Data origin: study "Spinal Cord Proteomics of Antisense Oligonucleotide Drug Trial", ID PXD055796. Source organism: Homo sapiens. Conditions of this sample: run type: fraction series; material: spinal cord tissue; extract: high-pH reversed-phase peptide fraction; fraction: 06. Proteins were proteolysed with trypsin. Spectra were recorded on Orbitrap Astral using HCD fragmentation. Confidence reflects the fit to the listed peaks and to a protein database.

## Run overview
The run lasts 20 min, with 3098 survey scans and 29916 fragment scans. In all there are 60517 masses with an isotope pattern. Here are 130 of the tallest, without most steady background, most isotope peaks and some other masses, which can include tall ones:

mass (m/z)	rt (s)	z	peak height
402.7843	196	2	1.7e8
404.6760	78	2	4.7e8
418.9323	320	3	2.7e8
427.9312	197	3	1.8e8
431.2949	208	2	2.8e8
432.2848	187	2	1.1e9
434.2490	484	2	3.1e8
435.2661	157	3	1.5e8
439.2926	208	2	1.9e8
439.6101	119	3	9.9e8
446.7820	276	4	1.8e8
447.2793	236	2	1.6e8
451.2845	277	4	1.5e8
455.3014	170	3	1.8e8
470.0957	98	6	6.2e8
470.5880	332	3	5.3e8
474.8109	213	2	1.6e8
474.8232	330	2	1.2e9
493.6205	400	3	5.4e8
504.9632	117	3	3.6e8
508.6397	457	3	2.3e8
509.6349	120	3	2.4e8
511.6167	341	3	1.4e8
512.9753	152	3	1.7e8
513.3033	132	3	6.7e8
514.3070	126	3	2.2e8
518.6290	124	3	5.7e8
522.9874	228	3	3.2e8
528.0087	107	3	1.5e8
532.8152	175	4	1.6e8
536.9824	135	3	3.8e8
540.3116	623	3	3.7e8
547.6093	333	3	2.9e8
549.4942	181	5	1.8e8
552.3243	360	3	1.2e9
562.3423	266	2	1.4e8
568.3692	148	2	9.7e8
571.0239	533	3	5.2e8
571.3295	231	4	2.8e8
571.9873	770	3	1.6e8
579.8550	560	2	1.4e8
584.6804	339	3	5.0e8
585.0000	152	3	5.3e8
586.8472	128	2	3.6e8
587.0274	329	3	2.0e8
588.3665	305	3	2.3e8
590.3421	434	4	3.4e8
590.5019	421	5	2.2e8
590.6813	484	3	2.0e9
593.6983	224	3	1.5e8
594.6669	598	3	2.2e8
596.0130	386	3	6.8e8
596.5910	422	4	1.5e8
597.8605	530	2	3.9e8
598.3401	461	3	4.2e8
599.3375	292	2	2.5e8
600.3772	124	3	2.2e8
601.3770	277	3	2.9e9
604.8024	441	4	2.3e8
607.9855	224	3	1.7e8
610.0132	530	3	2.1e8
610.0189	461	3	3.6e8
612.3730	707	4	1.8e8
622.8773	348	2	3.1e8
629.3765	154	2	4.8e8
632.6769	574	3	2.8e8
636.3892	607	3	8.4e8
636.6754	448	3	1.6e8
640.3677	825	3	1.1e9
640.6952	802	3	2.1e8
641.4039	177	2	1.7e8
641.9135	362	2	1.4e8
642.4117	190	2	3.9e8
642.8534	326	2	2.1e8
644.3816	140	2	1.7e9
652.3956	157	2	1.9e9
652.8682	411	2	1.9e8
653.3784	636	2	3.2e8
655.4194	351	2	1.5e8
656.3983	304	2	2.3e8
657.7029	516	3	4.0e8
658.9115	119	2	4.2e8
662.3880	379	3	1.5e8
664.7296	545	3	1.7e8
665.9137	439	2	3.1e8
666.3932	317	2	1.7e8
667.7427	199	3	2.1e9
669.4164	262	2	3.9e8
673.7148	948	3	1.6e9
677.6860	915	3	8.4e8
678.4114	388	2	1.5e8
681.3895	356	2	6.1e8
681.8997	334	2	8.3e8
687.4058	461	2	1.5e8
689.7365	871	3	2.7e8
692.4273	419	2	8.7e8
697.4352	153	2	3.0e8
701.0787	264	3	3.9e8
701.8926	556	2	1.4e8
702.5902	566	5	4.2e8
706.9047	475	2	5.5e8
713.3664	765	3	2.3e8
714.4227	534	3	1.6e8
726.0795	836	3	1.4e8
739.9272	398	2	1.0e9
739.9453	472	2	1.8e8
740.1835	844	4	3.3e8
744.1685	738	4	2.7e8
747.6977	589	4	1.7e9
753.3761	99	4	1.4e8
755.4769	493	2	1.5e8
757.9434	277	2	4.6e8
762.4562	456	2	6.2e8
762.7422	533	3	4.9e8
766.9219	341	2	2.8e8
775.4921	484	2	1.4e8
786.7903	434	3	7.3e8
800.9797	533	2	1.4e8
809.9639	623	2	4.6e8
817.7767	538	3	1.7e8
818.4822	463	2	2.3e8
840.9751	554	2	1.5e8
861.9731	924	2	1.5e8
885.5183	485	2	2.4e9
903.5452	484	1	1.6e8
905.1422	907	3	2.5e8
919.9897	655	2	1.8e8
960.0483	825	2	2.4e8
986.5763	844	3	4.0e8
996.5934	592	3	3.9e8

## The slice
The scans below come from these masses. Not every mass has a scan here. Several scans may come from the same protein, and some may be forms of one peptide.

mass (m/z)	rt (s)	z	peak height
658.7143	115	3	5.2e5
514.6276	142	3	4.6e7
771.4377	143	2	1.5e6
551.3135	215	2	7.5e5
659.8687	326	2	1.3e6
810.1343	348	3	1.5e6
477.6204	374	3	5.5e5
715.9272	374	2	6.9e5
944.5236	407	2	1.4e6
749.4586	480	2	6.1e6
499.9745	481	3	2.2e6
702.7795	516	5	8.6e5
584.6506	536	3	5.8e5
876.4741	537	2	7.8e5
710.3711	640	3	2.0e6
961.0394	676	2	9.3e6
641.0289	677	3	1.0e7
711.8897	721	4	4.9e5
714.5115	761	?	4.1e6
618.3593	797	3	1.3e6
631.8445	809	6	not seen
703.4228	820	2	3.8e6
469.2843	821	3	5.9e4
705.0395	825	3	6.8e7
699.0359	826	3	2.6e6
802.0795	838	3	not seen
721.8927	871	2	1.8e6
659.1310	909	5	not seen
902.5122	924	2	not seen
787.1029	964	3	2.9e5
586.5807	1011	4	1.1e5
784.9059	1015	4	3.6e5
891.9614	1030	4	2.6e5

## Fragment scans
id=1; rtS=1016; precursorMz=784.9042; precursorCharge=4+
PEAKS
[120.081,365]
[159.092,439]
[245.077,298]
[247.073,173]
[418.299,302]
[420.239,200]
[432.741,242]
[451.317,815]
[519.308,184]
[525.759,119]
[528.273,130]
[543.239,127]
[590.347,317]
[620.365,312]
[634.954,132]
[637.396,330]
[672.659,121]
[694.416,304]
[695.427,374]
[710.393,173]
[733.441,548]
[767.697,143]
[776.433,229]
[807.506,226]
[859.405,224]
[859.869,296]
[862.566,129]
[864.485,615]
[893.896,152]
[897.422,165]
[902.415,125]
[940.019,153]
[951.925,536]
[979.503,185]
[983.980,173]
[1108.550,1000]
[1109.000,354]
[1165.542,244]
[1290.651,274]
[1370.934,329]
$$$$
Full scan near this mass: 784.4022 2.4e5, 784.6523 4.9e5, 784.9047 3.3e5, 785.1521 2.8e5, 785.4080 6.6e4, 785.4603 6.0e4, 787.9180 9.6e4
Interpreted peaks: none made
Match: not identified

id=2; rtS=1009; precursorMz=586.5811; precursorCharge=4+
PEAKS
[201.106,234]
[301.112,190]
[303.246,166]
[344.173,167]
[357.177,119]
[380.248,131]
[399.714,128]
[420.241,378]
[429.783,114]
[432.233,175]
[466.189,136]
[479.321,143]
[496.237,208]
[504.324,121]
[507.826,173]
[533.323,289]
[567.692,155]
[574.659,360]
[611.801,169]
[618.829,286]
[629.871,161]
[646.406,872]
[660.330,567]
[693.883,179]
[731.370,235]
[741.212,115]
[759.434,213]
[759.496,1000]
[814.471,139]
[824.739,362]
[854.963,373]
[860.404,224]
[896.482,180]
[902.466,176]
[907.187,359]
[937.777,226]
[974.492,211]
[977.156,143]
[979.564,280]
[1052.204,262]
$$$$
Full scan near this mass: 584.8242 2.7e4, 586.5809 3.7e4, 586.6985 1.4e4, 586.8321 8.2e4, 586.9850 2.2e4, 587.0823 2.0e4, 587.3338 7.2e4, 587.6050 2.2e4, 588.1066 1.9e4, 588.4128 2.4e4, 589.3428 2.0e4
Interpreted peaks: 432.233 (y3 +AWR), 660.330 (y5 +PM), 731.370 (y6 +A), 860.404 (y7 +E), 420.241 (b1 +[TMTpro]-D), 533.323 (b2 +I), 646.406 (b3 +L), 759.496 (b4 +I), 344.173 (y2-NH3), 301.112 (int. GNE), 357.177 (int. NEI)
Match: [TMTpro]-DILIVVGNEIIEAPMAWR [0.90]
Source protein: Glycine amidinotransferase, mitochondrial (GATM, P50440)

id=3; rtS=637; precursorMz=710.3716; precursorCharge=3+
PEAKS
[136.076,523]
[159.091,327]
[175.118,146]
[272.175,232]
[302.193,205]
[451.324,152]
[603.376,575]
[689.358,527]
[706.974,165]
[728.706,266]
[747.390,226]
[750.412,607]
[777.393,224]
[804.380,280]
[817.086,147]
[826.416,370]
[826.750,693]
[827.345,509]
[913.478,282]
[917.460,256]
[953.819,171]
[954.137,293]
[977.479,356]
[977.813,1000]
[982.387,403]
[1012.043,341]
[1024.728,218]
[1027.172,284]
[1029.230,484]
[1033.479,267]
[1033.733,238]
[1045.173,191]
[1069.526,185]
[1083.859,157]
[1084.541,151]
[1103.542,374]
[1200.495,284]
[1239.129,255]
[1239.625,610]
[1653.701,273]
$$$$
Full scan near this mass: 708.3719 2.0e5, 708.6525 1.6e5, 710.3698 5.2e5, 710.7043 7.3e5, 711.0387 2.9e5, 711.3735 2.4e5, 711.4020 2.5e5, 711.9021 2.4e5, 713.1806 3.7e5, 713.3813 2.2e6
Interpreted peaks: 175.118 (y1 +R), 689.358 (y7), 804.380 (y8 +D), 917.460 (y9 +I), 1103.542 (y10 +W), 603.376 (b3 +[TMTpro]-VQA), 750.412 (b4 +M[Oxidation]), 913.478 (b5 +Y), 136.076 (imm. Y), 159.091 (imm. W)
Match: [TMTpro]-VQAM[Oxidation]YIWIDGTGEGLR [0.99]
Source protein: Glutamine synthetase (GLUL, P15104)

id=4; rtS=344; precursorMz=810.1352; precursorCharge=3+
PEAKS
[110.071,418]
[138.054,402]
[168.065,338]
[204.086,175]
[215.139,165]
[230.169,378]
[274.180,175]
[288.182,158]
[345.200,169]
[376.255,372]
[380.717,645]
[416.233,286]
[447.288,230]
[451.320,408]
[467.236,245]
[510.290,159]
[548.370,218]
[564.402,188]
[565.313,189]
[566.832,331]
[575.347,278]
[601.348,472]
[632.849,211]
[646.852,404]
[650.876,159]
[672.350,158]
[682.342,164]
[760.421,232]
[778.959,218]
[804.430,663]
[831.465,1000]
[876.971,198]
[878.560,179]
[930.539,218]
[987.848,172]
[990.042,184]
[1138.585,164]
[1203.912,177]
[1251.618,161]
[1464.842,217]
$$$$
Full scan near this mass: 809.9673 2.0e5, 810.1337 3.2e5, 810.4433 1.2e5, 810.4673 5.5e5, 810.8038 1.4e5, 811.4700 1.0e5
Interpreted peaks: 451.320 (y1 +K[TMTpro]), 564.402 (y2 +L), 878.560 (y5 +SNI), 376.255 (b1 +[TMTpro]-A), 447.288 (b2 +A), 575.347 (b3 +Q), 760.421 (b5 +NA), 831.465 (b6 +A), 930.539 (b7 +V), 110.071 (imm. H)
Match: [TMTpro]-AAQNAAVQAVNAHSNILK[TMTpro] [0.99]
Source protein: MICOS complex subunit MIC60 (IMMT, Q16891)

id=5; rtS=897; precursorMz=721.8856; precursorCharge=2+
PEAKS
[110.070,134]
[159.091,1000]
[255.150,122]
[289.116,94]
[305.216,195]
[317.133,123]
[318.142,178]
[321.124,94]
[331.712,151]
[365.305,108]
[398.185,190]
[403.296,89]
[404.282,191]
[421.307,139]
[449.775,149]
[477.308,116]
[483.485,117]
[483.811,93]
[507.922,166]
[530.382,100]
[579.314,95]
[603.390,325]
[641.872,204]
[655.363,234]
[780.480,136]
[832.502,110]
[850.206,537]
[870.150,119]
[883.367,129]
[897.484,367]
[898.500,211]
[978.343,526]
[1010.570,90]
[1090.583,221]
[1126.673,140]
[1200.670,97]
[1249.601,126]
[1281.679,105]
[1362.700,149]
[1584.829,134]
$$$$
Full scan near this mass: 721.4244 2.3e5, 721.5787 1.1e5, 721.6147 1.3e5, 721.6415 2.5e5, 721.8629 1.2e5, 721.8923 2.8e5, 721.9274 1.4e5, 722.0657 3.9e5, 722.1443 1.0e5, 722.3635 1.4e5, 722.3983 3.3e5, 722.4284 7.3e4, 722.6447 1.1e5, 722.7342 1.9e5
Interpreted peaks: 404.282 (b1 +[TMTpro]-V), 603.390 (b3 +QA), 897.484 (b5 +MY), 1010.570 (b6 +I), 159.091 (imm. W), 305.216 (whole tag)
Match: [TMTpro]-VQAMYIWID [0.95]
Source protein: Glutamine synthetase (GLUL, P15104)

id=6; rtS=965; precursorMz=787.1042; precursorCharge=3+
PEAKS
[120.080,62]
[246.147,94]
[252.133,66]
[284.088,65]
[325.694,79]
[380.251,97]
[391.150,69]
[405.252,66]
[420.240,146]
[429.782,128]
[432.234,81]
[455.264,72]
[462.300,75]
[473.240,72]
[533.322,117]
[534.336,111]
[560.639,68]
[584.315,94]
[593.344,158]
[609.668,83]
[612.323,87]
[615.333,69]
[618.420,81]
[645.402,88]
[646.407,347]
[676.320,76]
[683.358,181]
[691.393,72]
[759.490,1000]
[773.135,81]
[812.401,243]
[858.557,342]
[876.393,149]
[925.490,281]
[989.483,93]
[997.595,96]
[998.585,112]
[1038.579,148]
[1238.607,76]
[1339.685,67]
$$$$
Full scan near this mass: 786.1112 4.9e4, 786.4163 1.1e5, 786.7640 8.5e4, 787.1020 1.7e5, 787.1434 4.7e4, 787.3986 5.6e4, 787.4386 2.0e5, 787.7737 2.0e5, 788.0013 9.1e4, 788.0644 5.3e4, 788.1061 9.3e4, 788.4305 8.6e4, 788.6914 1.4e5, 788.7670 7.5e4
Against scan 2, this peptide measures about 16.00 Da heavier. Recurring here: scan 2's b1, b2, b3, b4 and y3. Moved by the same mass: that scan's y5 to 676.320, y7 to 876.393.
Interpreted peaks: 432.234 (y3 +AWR), 676.320 (y5 +PM[Oxidation]), 876.393 (y7 +EA), 989.483 (y8 +I), 420.240 (b1 +[TMTpro]-D), 533.322 (b2 +I), 646.407 (b3 +L), 759.490 (b4 +I), 858.557 (b5 +V), 612.323 (y5-CH4SO), 683.358 (y6-CH4SO), 812.401 (y7-CH4SO), 925.490 (y8-CH4SO)
Match: [TMTpro]-DILIVVGNEIIEAPM[Oxidation]AWR [0.99]
Source protein: Glycine amidinotransferase, mitochondrial (GATM, P50440)

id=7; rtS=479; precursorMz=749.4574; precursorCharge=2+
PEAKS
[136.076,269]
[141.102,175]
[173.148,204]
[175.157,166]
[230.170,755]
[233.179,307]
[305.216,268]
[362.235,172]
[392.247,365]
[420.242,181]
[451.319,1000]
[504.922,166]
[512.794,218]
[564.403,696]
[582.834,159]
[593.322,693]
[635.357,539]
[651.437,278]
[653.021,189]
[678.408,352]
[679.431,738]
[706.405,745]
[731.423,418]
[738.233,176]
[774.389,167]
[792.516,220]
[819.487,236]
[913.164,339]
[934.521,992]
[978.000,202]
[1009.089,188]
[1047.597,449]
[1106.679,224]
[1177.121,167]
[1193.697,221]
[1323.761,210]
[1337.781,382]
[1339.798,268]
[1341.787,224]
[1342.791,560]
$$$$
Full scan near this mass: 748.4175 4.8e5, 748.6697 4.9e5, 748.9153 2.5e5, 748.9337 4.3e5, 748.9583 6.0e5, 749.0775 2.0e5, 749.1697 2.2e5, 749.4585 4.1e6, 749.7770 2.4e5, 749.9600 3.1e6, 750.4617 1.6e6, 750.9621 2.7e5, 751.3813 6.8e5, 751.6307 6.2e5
Interpreted peaks: 451.319 (y1 +K[TMTpro]), 564.403 (y2 +L), 679.431 (y3 +D), 792.516 (y4 +L), 1106.679 (y7 +SNL), 392.247 (b1 +[TMTpro]-S), 593.322 (b3 +SN), 706.405 (b4 +L), 819.487 (b5 +L), 934.521 (b6 +D), 1047.597 (b7 +L), 678.408 (a4), 305.216 (whole tag)
Match: [TMTpro]-SSNLLDLK[TMTpro] [0.99]
Source protein: Histone-arginine methyltransferase CARM1 (CARM1, Q86X55)

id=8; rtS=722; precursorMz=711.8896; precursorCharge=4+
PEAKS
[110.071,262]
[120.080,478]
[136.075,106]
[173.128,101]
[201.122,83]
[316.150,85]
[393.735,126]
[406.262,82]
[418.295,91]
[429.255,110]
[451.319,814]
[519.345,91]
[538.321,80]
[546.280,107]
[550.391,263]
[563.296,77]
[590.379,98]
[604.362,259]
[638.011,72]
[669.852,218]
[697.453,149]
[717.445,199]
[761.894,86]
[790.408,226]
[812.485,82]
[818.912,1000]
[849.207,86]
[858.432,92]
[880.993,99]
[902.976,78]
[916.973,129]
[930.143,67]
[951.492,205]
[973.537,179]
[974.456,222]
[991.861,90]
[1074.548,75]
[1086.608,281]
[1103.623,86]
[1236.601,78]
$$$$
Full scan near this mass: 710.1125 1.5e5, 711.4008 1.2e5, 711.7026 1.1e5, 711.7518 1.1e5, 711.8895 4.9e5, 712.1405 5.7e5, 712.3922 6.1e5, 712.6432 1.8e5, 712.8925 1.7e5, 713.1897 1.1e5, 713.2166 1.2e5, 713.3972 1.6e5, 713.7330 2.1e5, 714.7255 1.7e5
Interpreted peaks: 451.319 (y1 +K[TMTpro]), 550.391 (y2 +V), 697.453 (y3 +F), 812.485 (y4 +D), 406.262 (b1 +[TMTpro]-T), 519.345 (b2 +I), 590.379 (b3 +A), 973.537 (b6 +YGY), 1086.608 (b7 +I), 669.852 (b9^2 +HD), 761.894 (b11^2 +PS), 790.408 (b12^2 +G), 818.912 (b13^2 +G), 916.973 (b15^2 +PV), 1074.548 (b18^2 +SLD), 858.432 (b14-H2O^2), 951.492 (b16-H2O^2), 173.128 (int. SL-CO), 201.122 (int. SL), 316.150 (int. SLD), 110.071 (imm. H), 120.080 (imm. F), 136.075 (imm. Y)
Match: [TMTpro]-TIAYGYIHDPSGGPVSLDFVK[TMTpro] [0.99]
Source protein: Sarcosine dehydrogenase, mitochondrial (SARDH, Q9UL12)

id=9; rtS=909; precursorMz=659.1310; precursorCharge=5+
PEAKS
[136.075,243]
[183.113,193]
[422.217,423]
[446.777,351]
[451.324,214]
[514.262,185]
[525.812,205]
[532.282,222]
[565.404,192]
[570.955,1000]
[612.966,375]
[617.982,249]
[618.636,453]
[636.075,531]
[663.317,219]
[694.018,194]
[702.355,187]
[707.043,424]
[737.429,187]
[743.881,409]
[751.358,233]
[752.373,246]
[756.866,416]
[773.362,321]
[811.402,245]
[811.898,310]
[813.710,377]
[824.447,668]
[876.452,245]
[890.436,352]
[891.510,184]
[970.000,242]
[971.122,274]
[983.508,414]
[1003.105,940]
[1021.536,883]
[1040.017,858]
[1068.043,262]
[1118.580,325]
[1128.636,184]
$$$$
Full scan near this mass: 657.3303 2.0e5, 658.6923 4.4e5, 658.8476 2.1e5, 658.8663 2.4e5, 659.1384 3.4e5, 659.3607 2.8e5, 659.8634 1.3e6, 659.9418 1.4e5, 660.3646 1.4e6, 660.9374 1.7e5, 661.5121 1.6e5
Interpreted peaks: none made
Match: unassigned

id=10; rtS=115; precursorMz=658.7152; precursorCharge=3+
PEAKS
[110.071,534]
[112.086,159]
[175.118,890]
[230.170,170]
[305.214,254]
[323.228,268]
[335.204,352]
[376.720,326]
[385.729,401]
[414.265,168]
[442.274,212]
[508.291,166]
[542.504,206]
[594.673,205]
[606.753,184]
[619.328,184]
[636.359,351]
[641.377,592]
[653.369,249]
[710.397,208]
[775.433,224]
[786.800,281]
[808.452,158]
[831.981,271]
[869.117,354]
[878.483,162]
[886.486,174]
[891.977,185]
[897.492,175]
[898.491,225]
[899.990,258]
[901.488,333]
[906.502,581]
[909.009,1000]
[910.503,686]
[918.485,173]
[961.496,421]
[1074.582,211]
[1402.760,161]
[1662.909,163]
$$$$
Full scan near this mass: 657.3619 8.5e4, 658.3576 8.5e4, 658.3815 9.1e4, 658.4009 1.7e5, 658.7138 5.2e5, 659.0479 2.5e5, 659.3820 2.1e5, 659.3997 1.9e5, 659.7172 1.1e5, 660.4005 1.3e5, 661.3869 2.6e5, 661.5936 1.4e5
Interpreted peaks: 175.118 (y1 +R), 636.359 (y5), 653.369 (y11^2), 710.397 (y12^2 +N), 442.274 (b1 +[TMTpro]-H), 335.204 (b3^2 +LN), 385.729 (b4^2 +T), 831.981 (b12^2), 619.328 (y5-NH3), 775.433 (y6-NH3), 961.496 (y8-NH3), 1074.582 (y9-NH3), 1402.760 (y12-NH3), 376.720 (b4-H2O^2), 110.071 (imm. H), 112.086 (imm. R-NH3), 305.214 (whole tag)
Match: [TMTpro]-HLNTLLGERPVQHR [0.99]
Source protein: Macrophage-capping protein (CAPG, P40121)

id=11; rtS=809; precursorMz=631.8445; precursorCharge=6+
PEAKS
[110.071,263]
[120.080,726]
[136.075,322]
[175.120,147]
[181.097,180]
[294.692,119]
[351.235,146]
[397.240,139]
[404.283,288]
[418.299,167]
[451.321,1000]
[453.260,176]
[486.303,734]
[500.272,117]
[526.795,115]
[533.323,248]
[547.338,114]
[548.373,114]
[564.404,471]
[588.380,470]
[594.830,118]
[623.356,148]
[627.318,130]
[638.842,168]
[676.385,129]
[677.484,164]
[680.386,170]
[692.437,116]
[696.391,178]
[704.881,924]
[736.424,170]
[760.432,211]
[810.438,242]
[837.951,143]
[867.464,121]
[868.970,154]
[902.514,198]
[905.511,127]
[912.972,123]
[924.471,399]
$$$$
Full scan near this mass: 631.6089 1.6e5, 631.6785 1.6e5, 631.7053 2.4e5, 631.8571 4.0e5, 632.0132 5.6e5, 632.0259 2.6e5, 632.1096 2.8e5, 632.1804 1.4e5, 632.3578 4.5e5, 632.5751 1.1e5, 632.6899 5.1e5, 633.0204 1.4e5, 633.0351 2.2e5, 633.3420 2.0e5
Interpreted peaks: 451.321 (y1 +K[TMTpro]), 588.380 (y2 +H), 294.692 (y2^2), 351.235 (y3^2 +I), 680.386 (y9^2), 418.299 (b1 +[TMTpro]-L), 533.323 (b2 +D), 696.391 (b3 +Y), 810.438 (b4 +N), 924.471 (b5 +N), 500.272 (y6-NH3^2), 110.071 (imm. H), 120.080 (imm. F), 136.075 (imm. Y)
Match: [TMTpro]-LDYNNIPTVVFSHPPIGTVGLTEDEAIHK[TMTpro] isolated at M+1 [0.90]
Source protein: Glutathione reductase, mitochondrial (GSR, P00390)

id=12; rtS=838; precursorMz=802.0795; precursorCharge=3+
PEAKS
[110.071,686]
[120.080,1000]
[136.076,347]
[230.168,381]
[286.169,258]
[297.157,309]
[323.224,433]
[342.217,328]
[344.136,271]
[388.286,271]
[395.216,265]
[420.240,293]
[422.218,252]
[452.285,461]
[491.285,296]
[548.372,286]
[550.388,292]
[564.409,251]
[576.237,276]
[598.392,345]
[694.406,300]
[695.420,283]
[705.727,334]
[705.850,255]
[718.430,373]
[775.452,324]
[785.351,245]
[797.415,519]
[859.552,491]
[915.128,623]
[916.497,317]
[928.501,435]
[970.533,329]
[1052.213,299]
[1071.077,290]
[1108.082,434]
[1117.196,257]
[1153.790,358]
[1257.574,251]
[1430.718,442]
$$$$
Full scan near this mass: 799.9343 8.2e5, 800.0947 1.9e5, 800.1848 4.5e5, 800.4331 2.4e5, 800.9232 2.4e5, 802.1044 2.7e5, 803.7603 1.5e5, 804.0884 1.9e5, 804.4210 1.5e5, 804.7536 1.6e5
Interpreted peaks: none made
Match: no confident match

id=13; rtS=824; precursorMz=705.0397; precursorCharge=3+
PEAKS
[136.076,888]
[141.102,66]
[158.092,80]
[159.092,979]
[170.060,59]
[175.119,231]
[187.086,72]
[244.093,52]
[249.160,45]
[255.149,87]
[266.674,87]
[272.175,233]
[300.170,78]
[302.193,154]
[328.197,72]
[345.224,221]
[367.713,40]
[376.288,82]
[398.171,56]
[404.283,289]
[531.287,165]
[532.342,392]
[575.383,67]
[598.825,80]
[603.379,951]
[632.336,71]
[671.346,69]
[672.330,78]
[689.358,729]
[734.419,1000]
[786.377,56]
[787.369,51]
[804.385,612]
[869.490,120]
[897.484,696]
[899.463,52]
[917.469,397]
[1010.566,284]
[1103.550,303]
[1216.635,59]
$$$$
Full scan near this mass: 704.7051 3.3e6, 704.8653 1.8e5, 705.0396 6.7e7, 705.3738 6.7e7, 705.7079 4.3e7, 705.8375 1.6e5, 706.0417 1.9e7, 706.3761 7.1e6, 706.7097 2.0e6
Relative to scan 3, the neutral mass is about 16.00 Da lighter. Recurring here: scan 3's b3, y1, y7, y8, y9 and y10. Moved by the same mass: scan 3's b4 to 734.419, b5 to 897.484.
Interpreted peaks: 175.119 (y1 +R), 345.224 (y3 +GL), 531.287 (y5 +GE), 632.336 (y6 +T), 689.358 (y7 +G), 804.385 (y8 +D), 917.469 (y9 +I), 1103.550 (y10 +W), 1216.635 (y11 +I), 404.283 (b1 +[TMTpro]-V), 532.342 (b2 +Q), 603.379 (b3 +A), 734.419 (b4 +M), 897.484 (b5 +Y), 1010.566 (b6 +I), 158.092 (y1-NH3), 328.197 (y3-NH3), 671.346 (y7-H2O), 672.330 (y7-NH3), 786.377 (y8-H2O), 899.463 (y9-H2O), 376.288 (a1), 575.383 (a3), 869.490 (a5), 244.093 (int. GEG), 272.175 (int. IW-CO), 300.170 (int. IW), 136.076 (imm. Y), 159.092 (imm. W)
Match: [TMTpro]-VQAMYIWIDGTGEGLR [0.99]
Source protein: Glutamine synthetase (GLUL, P15104)

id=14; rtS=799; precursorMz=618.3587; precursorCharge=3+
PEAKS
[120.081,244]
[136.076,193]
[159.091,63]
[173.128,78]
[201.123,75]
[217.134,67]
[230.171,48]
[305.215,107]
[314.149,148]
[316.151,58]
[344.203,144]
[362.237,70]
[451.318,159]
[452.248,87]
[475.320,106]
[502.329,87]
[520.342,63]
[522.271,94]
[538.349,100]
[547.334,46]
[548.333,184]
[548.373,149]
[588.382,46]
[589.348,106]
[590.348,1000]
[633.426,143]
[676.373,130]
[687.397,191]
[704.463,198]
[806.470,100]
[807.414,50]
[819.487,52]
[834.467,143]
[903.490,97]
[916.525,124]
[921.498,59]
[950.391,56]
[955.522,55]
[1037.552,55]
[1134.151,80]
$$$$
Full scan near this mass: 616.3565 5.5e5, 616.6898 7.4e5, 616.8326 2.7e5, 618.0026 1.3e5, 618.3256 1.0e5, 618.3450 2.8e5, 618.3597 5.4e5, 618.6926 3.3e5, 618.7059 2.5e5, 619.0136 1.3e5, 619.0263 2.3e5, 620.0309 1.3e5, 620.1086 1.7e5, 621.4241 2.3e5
Interpreted peaks: 451.318 (y1 +K[TMTpro]), 520.342 (y2 +S[Dehydrated]), 633.426 (y3 +L), 704.463 (y4 +A), 819.487 (y5 +D), 362.237 (b1 +[TMTpro]-G), 475.320 (b2 +I), 590.348 (b3 +D), 687.397 (b4 +P), 834.467 (b5 +F), 921.498 (b6 +S), 502.329 (y2-H2O), 903.490 (b6-H2O), 806.470 (a5), 173.128 (int. SL-CO), 201.123 (int. SL), 316.151 (int. SLD), 120.081 (imm. F), 305.215 (whole tag)
Match: [TMTpro]-GIDPFSLDALS[Dehydrated]K[TMTpro] [0.90]
Source protein: T-complex protein 1 subunit zeta (CCT6A, P40227)

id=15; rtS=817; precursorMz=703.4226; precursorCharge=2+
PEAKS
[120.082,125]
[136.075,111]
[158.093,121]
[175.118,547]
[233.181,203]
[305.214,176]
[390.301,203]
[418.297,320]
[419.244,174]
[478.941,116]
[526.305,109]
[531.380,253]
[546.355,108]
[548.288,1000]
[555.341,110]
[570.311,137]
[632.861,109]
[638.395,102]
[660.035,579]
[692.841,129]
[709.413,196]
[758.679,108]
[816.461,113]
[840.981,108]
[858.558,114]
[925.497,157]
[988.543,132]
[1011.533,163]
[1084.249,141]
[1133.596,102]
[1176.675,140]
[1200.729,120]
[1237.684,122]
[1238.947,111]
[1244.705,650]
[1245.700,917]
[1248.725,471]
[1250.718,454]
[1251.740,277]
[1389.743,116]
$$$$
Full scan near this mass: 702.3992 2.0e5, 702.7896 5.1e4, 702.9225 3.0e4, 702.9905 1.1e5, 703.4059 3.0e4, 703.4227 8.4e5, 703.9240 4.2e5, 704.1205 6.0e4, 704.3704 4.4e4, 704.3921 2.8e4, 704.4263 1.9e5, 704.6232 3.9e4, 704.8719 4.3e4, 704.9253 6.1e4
Interpreted peaks: 175.118 (y1 +R), 419.244 (y3 +IM), 548.288 (y4 +E), 988.543 (y8), 418.297 (b1 +[TMTpro]-I), 531.380 (b2 +L), 858.558 (b5 +LVD), 158.093 (y1-NH3), 390.301 (a1), 305.214 (whole tag)
Match: [TMTpro]-ILLVDEIMR [0.98]
Source protein: T-complex protein 1 subunit zeta (CCT6A, P40227) (or a close relative)

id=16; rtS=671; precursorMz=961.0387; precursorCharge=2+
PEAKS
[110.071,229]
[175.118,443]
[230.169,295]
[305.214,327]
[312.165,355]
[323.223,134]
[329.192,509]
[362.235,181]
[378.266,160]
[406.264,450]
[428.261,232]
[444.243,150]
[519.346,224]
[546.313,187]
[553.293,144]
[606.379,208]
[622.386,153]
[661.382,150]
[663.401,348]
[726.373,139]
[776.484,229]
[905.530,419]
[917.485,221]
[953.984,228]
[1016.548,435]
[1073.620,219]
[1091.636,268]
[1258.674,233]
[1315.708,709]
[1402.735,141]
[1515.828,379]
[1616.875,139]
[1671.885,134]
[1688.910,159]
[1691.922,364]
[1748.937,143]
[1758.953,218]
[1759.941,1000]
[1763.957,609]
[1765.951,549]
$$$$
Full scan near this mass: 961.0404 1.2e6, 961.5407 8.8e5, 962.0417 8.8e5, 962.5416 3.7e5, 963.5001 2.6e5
Interpreted peaks: 175.118 (y1 +R), 329.192 (y3 +PG), 428.261 (y4 +V), 917.485 (y9), 1016.548 (y10 +V), 1258.674 (y12 +LE), 1315.708 (y13 +G), 1402.735 (y14 +S), 1515.828 (y15 +L), 406.264 (b1 +[TMTpro]-T), 519.346 (b2 +L), 606.379 (b3 +S), 663.401 (b4 +G), 776.484 (b5 +L), 905.530 (b6 +E), 1091.636 (b8 +VS), 312.165 (y3-NH3), 1073.620 (b8-H2O), 378.266 (a1), 305.214 (whole tag)
Match: [TMTpro]-TLSGLEVSMVTAVPGR [0.99]
Source protein: Glutathione reductase, mitochondrial (GSR, P00390)

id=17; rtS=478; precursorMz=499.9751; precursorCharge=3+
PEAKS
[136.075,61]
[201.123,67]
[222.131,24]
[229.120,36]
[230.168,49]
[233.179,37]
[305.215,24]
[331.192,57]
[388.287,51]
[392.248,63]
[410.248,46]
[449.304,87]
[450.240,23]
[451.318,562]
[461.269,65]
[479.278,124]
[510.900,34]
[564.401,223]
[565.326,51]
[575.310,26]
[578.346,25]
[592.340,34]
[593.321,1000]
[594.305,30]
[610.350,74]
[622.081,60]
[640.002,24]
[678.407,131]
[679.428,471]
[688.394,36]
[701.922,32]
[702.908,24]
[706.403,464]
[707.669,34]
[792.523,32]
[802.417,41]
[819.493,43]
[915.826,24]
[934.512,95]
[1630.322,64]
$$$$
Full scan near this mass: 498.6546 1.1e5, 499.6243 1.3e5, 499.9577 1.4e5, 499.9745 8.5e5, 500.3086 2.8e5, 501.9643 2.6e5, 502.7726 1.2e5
Same neutral mass as scan 7, at another charge and at about the same time. The peaks in common include scan 7's b3, b4, b5, b6, y1, y2, y3 and y4.
Interpreted peaks: 451.318 (y1 +K[TMTpro]), 564.401 (y2 +L), 679.428 (y3 +D), 792.523 (y4 +L), 392.248 (b1 +[TMTpro]-S), 479.278 (b2 +S), 593.321 (b3 +N), 706.403 (b4 +L), 819.493 (b5 +L), 934.512 (b6 +D), 461.269 (b2-H2O), 575.310 (b3-H2O), 688.394 (b4-H2O), 565.326 (a3), 678.407 (a4), 201.123 (int. LD-CO), 229.120 (int. LD), 305.215 (whole tag)
Match: [TMTpro]-SSNLLDLK[TMTpro] [0.99]
Source protein: Histone-arginine methyltransferase CARM1 (CARM1, Q86X55)

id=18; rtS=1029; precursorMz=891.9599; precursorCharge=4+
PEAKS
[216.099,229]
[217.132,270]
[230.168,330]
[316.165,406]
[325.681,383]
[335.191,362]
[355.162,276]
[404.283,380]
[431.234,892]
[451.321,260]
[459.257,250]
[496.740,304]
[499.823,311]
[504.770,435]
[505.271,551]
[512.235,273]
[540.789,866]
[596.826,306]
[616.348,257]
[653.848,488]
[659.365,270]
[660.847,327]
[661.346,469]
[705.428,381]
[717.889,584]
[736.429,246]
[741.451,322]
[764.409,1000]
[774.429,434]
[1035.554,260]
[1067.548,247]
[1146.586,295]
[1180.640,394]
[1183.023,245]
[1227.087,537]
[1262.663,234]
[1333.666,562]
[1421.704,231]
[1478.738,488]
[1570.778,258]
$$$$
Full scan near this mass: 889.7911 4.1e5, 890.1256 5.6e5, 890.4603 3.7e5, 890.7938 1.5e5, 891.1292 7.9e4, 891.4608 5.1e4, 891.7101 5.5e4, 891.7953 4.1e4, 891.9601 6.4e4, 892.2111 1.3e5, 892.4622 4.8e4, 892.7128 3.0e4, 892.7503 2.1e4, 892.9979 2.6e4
Interpreted peaks: 451.321 (y1 +K[TMTpro]), 1067.548 (y7), 1180.640 (y8 +L), 404.283 (b1 +[TMTpro]-V), 764.409 (b5), 1262.663 (y9-NH3), 1478.738 (y24-H2O^2), 659.365 (b4-H2O), 316.165 (int. PFA)
Match: [TMTpro]-VADSSPFALELLISDDC[Carbamidomethyl]FVLDNGLC[Carbamidomethyl]GK[TMTpro] isolated at M+1 [0.60]
Source protein: Macrophage-capping protein (CAPG, P40121), if the peptide is right

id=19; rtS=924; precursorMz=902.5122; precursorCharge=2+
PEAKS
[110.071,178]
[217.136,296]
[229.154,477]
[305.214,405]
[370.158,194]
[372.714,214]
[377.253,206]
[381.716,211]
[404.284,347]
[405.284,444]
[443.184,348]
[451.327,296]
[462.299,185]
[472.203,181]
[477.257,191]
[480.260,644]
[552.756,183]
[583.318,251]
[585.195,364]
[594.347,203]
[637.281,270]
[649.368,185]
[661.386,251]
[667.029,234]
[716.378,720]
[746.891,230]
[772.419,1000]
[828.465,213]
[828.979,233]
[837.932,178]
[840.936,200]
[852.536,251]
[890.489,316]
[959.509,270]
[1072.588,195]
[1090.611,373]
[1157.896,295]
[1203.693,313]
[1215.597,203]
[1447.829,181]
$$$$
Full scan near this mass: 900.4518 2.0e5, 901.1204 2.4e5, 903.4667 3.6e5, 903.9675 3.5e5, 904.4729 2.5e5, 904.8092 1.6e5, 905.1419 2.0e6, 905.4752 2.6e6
Interpreted peaks: 229.154 (y2 +PI), 661.386 (b3 +[TMTpro]-QDL), 890.489 (b5 +TQ), 1090.611 (b7 +SL), 1203.693 (b8 +I), 1447.829 (b10 +MI), 959.509 (b6-H2O), 1072.588 (b7-H2O), 405.284 (a1), 305.214 (whole tag)
Match: [TMTpro]-QDLTQSLIMIQPI [0.99]
Source protein: Protein transport protein Sec23B (SEC23B, Q15437) (or a close relative)

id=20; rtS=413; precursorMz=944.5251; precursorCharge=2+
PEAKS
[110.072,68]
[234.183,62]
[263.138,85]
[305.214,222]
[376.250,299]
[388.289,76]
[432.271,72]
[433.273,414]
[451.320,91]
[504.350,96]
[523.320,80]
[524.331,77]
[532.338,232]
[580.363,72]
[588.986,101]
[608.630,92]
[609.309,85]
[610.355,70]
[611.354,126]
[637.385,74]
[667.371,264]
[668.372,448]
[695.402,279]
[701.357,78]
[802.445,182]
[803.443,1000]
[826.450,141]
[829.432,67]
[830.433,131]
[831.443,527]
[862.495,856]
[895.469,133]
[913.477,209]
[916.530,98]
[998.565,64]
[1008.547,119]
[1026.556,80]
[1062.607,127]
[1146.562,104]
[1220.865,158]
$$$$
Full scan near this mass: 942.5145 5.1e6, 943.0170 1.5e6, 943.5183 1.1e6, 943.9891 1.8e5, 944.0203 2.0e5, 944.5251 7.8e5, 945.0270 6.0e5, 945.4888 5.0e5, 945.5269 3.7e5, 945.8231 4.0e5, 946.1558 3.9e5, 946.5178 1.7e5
Interpreted peaks: 451.320 (y1 +K[TMTpro]), 580.363 (y2 +E), 637.385 (y3 +G), 862.495 (y5 +PQ), 1062.607 (y7 +SL), 433.273 (b1 +[TMTpro]-Q), 532.338 (b2 +V), 695.402 (b3 +Y), 826.450 (b4 +M), 913.477 (b5 +S), 1026.556 (b6 +L), 895.469 (b5-H2O), 1008.547 (b6-H2O), 504.350 (a2), 998.565 (a6), 305.214 (whole tag)
Match: [TMTpro]-QVYMSLPQGEK[TMTpro] [0.99]
Source protein: Glutamine synthetase (GLUL, P15104)

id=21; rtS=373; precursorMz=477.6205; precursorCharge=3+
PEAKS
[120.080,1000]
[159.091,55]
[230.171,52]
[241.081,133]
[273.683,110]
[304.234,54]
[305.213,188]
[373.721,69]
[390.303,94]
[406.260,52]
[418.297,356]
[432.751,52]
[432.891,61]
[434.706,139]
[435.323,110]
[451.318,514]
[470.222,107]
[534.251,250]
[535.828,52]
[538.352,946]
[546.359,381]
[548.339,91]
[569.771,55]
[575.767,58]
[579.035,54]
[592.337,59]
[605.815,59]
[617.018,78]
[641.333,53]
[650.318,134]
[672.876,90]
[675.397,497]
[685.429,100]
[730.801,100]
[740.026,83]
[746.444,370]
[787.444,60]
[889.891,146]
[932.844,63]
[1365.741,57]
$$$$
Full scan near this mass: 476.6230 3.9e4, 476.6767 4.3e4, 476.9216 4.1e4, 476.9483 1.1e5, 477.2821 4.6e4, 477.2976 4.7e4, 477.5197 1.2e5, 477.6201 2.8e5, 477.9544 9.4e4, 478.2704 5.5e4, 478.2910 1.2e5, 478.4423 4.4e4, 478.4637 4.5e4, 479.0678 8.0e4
Interpreted peaks: 451.318 (y1 +K[TMTpro]), 538.352 (y2 +S), 685.429 (y3 +F), 418.297 (b1 +[TMTpro]-L), 546.359 (b2 +Q), 675.397 (b3 +E), 746.444 (b4 +A), 390.303 (a1), 120.080 (imm. F), 305.213 (whole tag)
Match: [TMTpro]-LQEAFSK[TMTpro] [0.99]
Source protein: Dedicator of cytokinesis protein 7 (DOCK7, Q96N67)

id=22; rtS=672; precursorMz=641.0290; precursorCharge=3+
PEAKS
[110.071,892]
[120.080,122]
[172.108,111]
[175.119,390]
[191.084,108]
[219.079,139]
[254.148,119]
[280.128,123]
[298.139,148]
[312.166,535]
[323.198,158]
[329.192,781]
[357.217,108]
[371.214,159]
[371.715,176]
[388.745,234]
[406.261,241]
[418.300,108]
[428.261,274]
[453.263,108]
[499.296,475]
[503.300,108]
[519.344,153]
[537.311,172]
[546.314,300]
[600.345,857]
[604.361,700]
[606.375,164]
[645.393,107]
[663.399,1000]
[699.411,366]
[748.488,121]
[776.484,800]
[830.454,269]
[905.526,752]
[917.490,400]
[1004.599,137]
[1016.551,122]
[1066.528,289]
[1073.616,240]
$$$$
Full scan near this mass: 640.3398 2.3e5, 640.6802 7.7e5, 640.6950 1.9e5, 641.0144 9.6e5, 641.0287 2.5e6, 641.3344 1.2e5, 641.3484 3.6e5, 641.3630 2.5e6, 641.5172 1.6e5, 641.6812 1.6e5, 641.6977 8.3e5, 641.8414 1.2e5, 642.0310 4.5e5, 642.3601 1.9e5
Same neutral mass as scan 16, at another charge and at about the same time. Shared peaks include that scan's b4, b5, b6, y1, y3, y4, y9 and y10.
Interpreted peaks: 175.119 (y1 +R), 329.192 (y3 +PG), 428.261 (y4 +V), 499.296 (y5 +A), 600.345 (y6 +T), 699.411 (y7 +V), 830.454 (y8 +M), 917.490 (y9 +S), 1016.551 (y10 +V), 406.261 (b1 +[TMTpro]-T), 519.344 (b2 +L), 606.375 (b3 +S), 663.399 (b4 +G), 776.484 (b5 +L), 905.526 (b6 +E), 1004.599 (b7 +V), 312.166 (y3-NH3), 645.393 (b4-H2O), 1073.616 (b8-H2O), 748.488 (a5), 191.084 (int. SM-CO), 219.079 (int. SM), 254.148 (int. VPG)
Match: [TMTpro]-TLSGLEVSMVTAVPGR [0.99]
Source protein: Glutathione reductase, mitochondrial (GSR, P00390)

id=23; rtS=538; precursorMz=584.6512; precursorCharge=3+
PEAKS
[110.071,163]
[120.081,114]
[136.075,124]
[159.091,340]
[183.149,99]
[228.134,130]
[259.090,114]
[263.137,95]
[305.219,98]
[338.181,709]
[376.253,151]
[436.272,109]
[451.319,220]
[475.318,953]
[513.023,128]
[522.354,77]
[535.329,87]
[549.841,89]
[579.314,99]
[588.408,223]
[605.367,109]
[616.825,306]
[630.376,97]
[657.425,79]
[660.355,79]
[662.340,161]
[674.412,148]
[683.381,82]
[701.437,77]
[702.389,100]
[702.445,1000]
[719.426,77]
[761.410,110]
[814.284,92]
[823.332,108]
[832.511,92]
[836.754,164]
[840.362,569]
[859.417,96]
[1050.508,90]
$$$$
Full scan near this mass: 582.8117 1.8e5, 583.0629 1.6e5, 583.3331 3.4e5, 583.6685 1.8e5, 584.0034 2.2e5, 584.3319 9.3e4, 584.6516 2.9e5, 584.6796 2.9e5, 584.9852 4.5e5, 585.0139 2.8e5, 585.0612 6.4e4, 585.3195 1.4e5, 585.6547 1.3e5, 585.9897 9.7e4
Interpreted peaks: 338.181 (y2 +YR), 840.362 (y6), 1050.508 (y8 +PL), 376.253 (b1 +[TMTpro]-A), 475.318 (b2 +V), 588.408 (b3 +L), 702.445 (b4 +N), 823.332 (y6-NH3), 228.134 (int. LN), 136.075 (imm. Y)
Match: [TMTpro]-AVLNPLC[Carbamidomethyl]QVDYR [0.99]
Source protein: Protein transport protein Sec23B (SEC23B, Q15437) (or a close relative)

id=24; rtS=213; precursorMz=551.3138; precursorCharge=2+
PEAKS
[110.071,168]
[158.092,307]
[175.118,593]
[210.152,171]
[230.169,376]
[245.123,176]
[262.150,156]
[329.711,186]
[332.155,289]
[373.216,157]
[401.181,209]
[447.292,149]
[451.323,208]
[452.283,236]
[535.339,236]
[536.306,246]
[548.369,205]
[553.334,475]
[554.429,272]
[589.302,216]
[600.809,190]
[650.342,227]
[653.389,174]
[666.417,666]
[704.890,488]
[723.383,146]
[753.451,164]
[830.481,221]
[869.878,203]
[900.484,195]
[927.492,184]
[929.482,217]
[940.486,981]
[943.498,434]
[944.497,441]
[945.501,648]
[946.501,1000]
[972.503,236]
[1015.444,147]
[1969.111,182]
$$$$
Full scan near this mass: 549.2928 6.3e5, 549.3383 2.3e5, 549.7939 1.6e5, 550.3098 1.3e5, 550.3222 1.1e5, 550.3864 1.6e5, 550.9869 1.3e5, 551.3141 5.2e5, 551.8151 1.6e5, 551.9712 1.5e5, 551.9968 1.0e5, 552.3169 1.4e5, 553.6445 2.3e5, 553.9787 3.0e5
Interpreted peaks: 175.118 (y1 +R), 262.150 (y2 +S), 650.342 (y6), 452.283 (b1 +[TMTpro]-F), 553.334 (b2 +T), 666.417 (b3 +L), 753.451 (b4 +S), 158.092 (y1-NH3), 245.123 (y2-NH3), 332.155 (y3-NH3)
Match: [TMTpro]-FTLSSSR [0.99]
Source protein: WD repeat-containing protein 75 (WDR75, Q8IWA0)

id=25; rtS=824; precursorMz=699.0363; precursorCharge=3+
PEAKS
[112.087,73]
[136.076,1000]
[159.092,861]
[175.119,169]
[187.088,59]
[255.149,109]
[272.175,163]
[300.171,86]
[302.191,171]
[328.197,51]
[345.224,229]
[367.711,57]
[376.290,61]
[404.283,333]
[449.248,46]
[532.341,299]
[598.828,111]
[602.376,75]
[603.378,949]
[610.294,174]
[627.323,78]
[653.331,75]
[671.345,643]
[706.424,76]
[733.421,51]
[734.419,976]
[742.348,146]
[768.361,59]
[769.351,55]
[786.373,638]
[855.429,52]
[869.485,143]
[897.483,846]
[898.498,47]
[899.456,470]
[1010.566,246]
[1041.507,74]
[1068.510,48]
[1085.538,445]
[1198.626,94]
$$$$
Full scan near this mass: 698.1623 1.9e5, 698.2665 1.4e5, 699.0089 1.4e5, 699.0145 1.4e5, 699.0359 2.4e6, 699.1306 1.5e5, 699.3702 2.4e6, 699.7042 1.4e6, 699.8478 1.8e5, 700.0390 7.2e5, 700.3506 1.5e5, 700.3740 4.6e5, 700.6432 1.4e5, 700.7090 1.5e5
Compared with scan 13, this peptide measures about 18.01 Da lighter. The peaks in common include scan 13's b1, b2, b3, b4, b5, b6, y1 and y3. Moved by the same mass: scan 13's y7 to 671.345, y8 to 786.373, y9 to 899.456, y10 to 1085.538, y11 to 1198.626.
Interpreted peaks: 175.119 (y1 +R), 345.224 (y3 +GL), 671.345 (y7), 786.373 (y8 +D), 899.456 (y9 +I), 1085.538 (y10 +W), 1198.626 (y11 +I), 404.283 (b1 +[TMTpro]-V), 532.341 (b2 +Q), 603.378 (b3 +A), 734.419 (b4 +M), 897.483 (b5 +Y), 1010.566 (b6 +I), 328.197 (y3-NH3), 653.331 (y7-H2O), 768.361 (y8-H2O), 769.351 (y8-NH3), 1068.510 (y10-NH3), 376.290 (a1), 706.424 (a4), 869.485 (a5), 272.175 (int. IW-CO), 300.171 (int. IW), 112.087 (imm. R-NH3), 136.076 (imm. Y), 159.092 (imm. W)
Match: [TMTpro]-VQAMYIWIDGT[Dehydrated]GEGLR [0.65]; else [TMTpro]-VQAMYIWIDGTGE[Dehydrated]GLR [0.20]
The fragments leave the site open.
Source protein: Glutamine synthetase (GLUL, P15104)

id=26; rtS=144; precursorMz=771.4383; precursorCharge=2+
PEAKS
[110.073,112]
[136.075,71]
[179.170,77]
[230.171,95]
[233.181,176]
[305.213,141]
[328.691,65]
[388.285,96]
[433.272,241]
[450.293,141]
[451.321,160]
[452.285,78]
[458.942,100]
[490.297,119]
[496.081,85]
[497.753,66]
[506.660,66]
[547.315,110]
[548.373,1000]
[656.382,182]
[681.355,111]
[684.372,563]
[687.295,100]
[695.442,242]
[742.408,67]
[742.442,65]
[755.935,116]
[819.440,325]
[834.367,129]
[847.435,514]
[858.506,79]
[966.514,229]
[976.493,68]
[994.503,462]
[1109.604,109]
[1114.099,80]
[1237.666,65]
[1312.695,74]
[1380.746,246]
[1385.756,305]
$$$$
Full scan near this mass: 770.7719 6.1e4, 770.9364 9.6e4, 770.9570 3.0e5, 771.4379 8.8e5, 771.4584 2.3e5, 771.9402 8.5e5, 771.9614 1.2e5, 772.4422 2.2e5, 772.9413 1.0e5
Interpreted peaks: 451.321 (y1 +K[TMTpro]), 548.373 (y2 +P), 695.442 (y3 +F), 858.506 (y4 +Y), 1109.604 (y7 +GGH), 433.272 (b1 +[TMTpro]-Q), 490.297 (b2 +G), 547.315 (b3 +G), 684.372 (b4 +H), 847.435 (b5 +Y), 994.503 (b6 +F), 497.753 (b6^2), 976.493 (b6-H2O), 656.382 (a4), 819.440 (a5), 966.514 (a6), 110.073 (imm. H), 136.075 (imm. Y), 305.213 (whole tag)
Match: [TMTpro]-QGGHYFPK[TMTpro] [0.99]
Source protein: Glycine amidinotransferase, mitochondrial (GATM, P50440)

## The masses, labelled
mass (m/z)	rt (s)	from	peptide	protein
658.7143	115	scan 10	[TMTpro]-HLNTLLGERPVQHR	CAPG
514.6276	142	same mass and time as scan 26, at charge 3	[TMTpro]-QGGHYFPK[TMTpro]	GATM
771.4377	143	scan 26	[TMTpro]-QGGHYFPK[TMTpro]	GATM
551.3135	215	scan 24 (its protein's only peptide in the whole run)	[TMTpro]-FTLSSSR	WDR75 (rests on one peptide)
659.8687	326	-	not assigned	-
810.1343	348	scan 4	[TMTpro]-AAQNAAVQAVNAHSNILK[TMTpro]	IMMT
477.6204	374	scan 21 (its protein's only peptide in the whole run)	[TMTpro]-LQEAFSK[TMTpro]	DOCK7 (rests on one peptide)
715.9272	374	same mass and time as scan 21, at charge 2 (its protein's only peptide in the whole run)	[TMTpro]-LQEAFSK[TMTpro]	DOCK7 (rests on one peptide)
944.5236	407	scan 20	[TMTpro]-QVYMSLPQGEK[TMTpro]	GLUL
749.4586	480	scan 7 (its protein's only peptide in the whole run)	[TMTpro]-SSNLLDLK[TMTpro]	CARM1 (rests on one peptide)
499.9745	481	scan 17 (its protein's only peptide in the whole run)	[TMTpro]-SSNLLDLK[TMTpro]	CARM1 (rests on one peptide)
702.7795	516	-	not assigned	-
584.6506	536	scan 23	[TMTpro]-AVLNPLC[Carbamidomethyl]QVDYR	SEC23B (or a close relative)
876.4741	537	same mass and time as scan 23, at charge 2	[TMTpro]-AVLNPLC[Carbamidomethyl]QVDYR	SEC23B (or a close relative)
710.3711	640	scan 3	[TMTpro]-VQAM[Oxidation]YIWIDGTGEGLR	GLUL
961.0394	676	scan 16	[TMTpro]-TLSGLEVSMVTAVPGR	GSR
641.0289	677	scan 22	[TMTpro]-TLSGLEVSMVTAVPGR	GSR
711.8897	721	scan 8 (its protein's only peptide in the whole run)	[TMTpro]-TIAYGYIHDPSGGPVSLDFVK[TMTpro]	SARDH (rests on one peptide)
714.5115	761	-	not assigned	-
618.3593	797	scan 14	[TMTpro]-GIDPFSLDALS[Dehydrated]K[TMTpro]	CCT6A
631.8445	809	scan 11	[TMTpro]-LDYNNIPTVVFSHPPIGTVGLTEDEAIHK[TMTpro] isolated at M+1	GSR
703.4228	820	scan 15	[TMTpro]-ILLVDEIMR	CCT6A (or a close relative)
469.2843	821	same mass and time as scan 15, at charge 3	[TMTpro]-ILLVDEIMR	CCT6A (or a close relative)
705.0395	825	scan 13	[TMTpro]-VQAMYIWIDGTGEGLR	GLUL
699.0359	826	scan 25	[TMTpro]-VQAMYIWIDGT[Dehydrated]GEGLR (site uncertain)	GLUL
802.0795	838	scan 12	not assigned	-
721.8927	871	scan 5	[TMTpro]-VQAMYIWID	GLUL
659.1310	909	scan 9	not assigned	-
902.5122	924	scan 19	[TMTpro]-QDLTQSLIMIQPI	SEC23B (or a close relative)
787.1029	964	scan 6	[TMTpro]-DILIVVGNEIIEAPM[Oxidation]AWR	GATM
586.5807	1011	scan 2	[TMTpro]-DILIVVGNEIIEAPMAWR	GATM
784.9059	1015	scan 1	not assigned	-
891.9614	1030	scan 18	[TMTpro]-VADSSPFALELLISDDC[Carbamidomethyl]FVLDNGLC[Carbamidomethyl]GK[TMTpro] isolated at M+1 (uncertain)	CAPG, if the peptide is right

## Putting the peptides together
- Scans 2, 6 and 26: 2 peptides of Glycine amidinotransferase, mitochondrial (GATM, P50440). These scans cover residues 110-117 and 170-187 of its 423 residues.
- Scans 3, 5, 13, 20 and 25: 3 peptides of Glutamine synthetase (GLUL, P15104). These scans cover residues 15-41 of its 373 residues.
- Scans 11, 16 and 22: 2 peptides of Glutathione reductase, mitochondrial (GSR, P00390). These scans cover residues 301-316 and 406-434 of its 522 residues.
- Scans 14 and 15: 2 peptides of T-complex protein 1 subunit zeta (CCT6A, P40227). These scans cover residues 296-307 and 515-523 of its 531 residues. 1 of the peptides could also come from a close relative.
- Scans 19 and 23: 2 peptides of Protein transport protein Sec23B (SEC23B, Q15437). These scans cover residues 68-79 and 612-624 of its 767 residues. Each could also come from a close relative.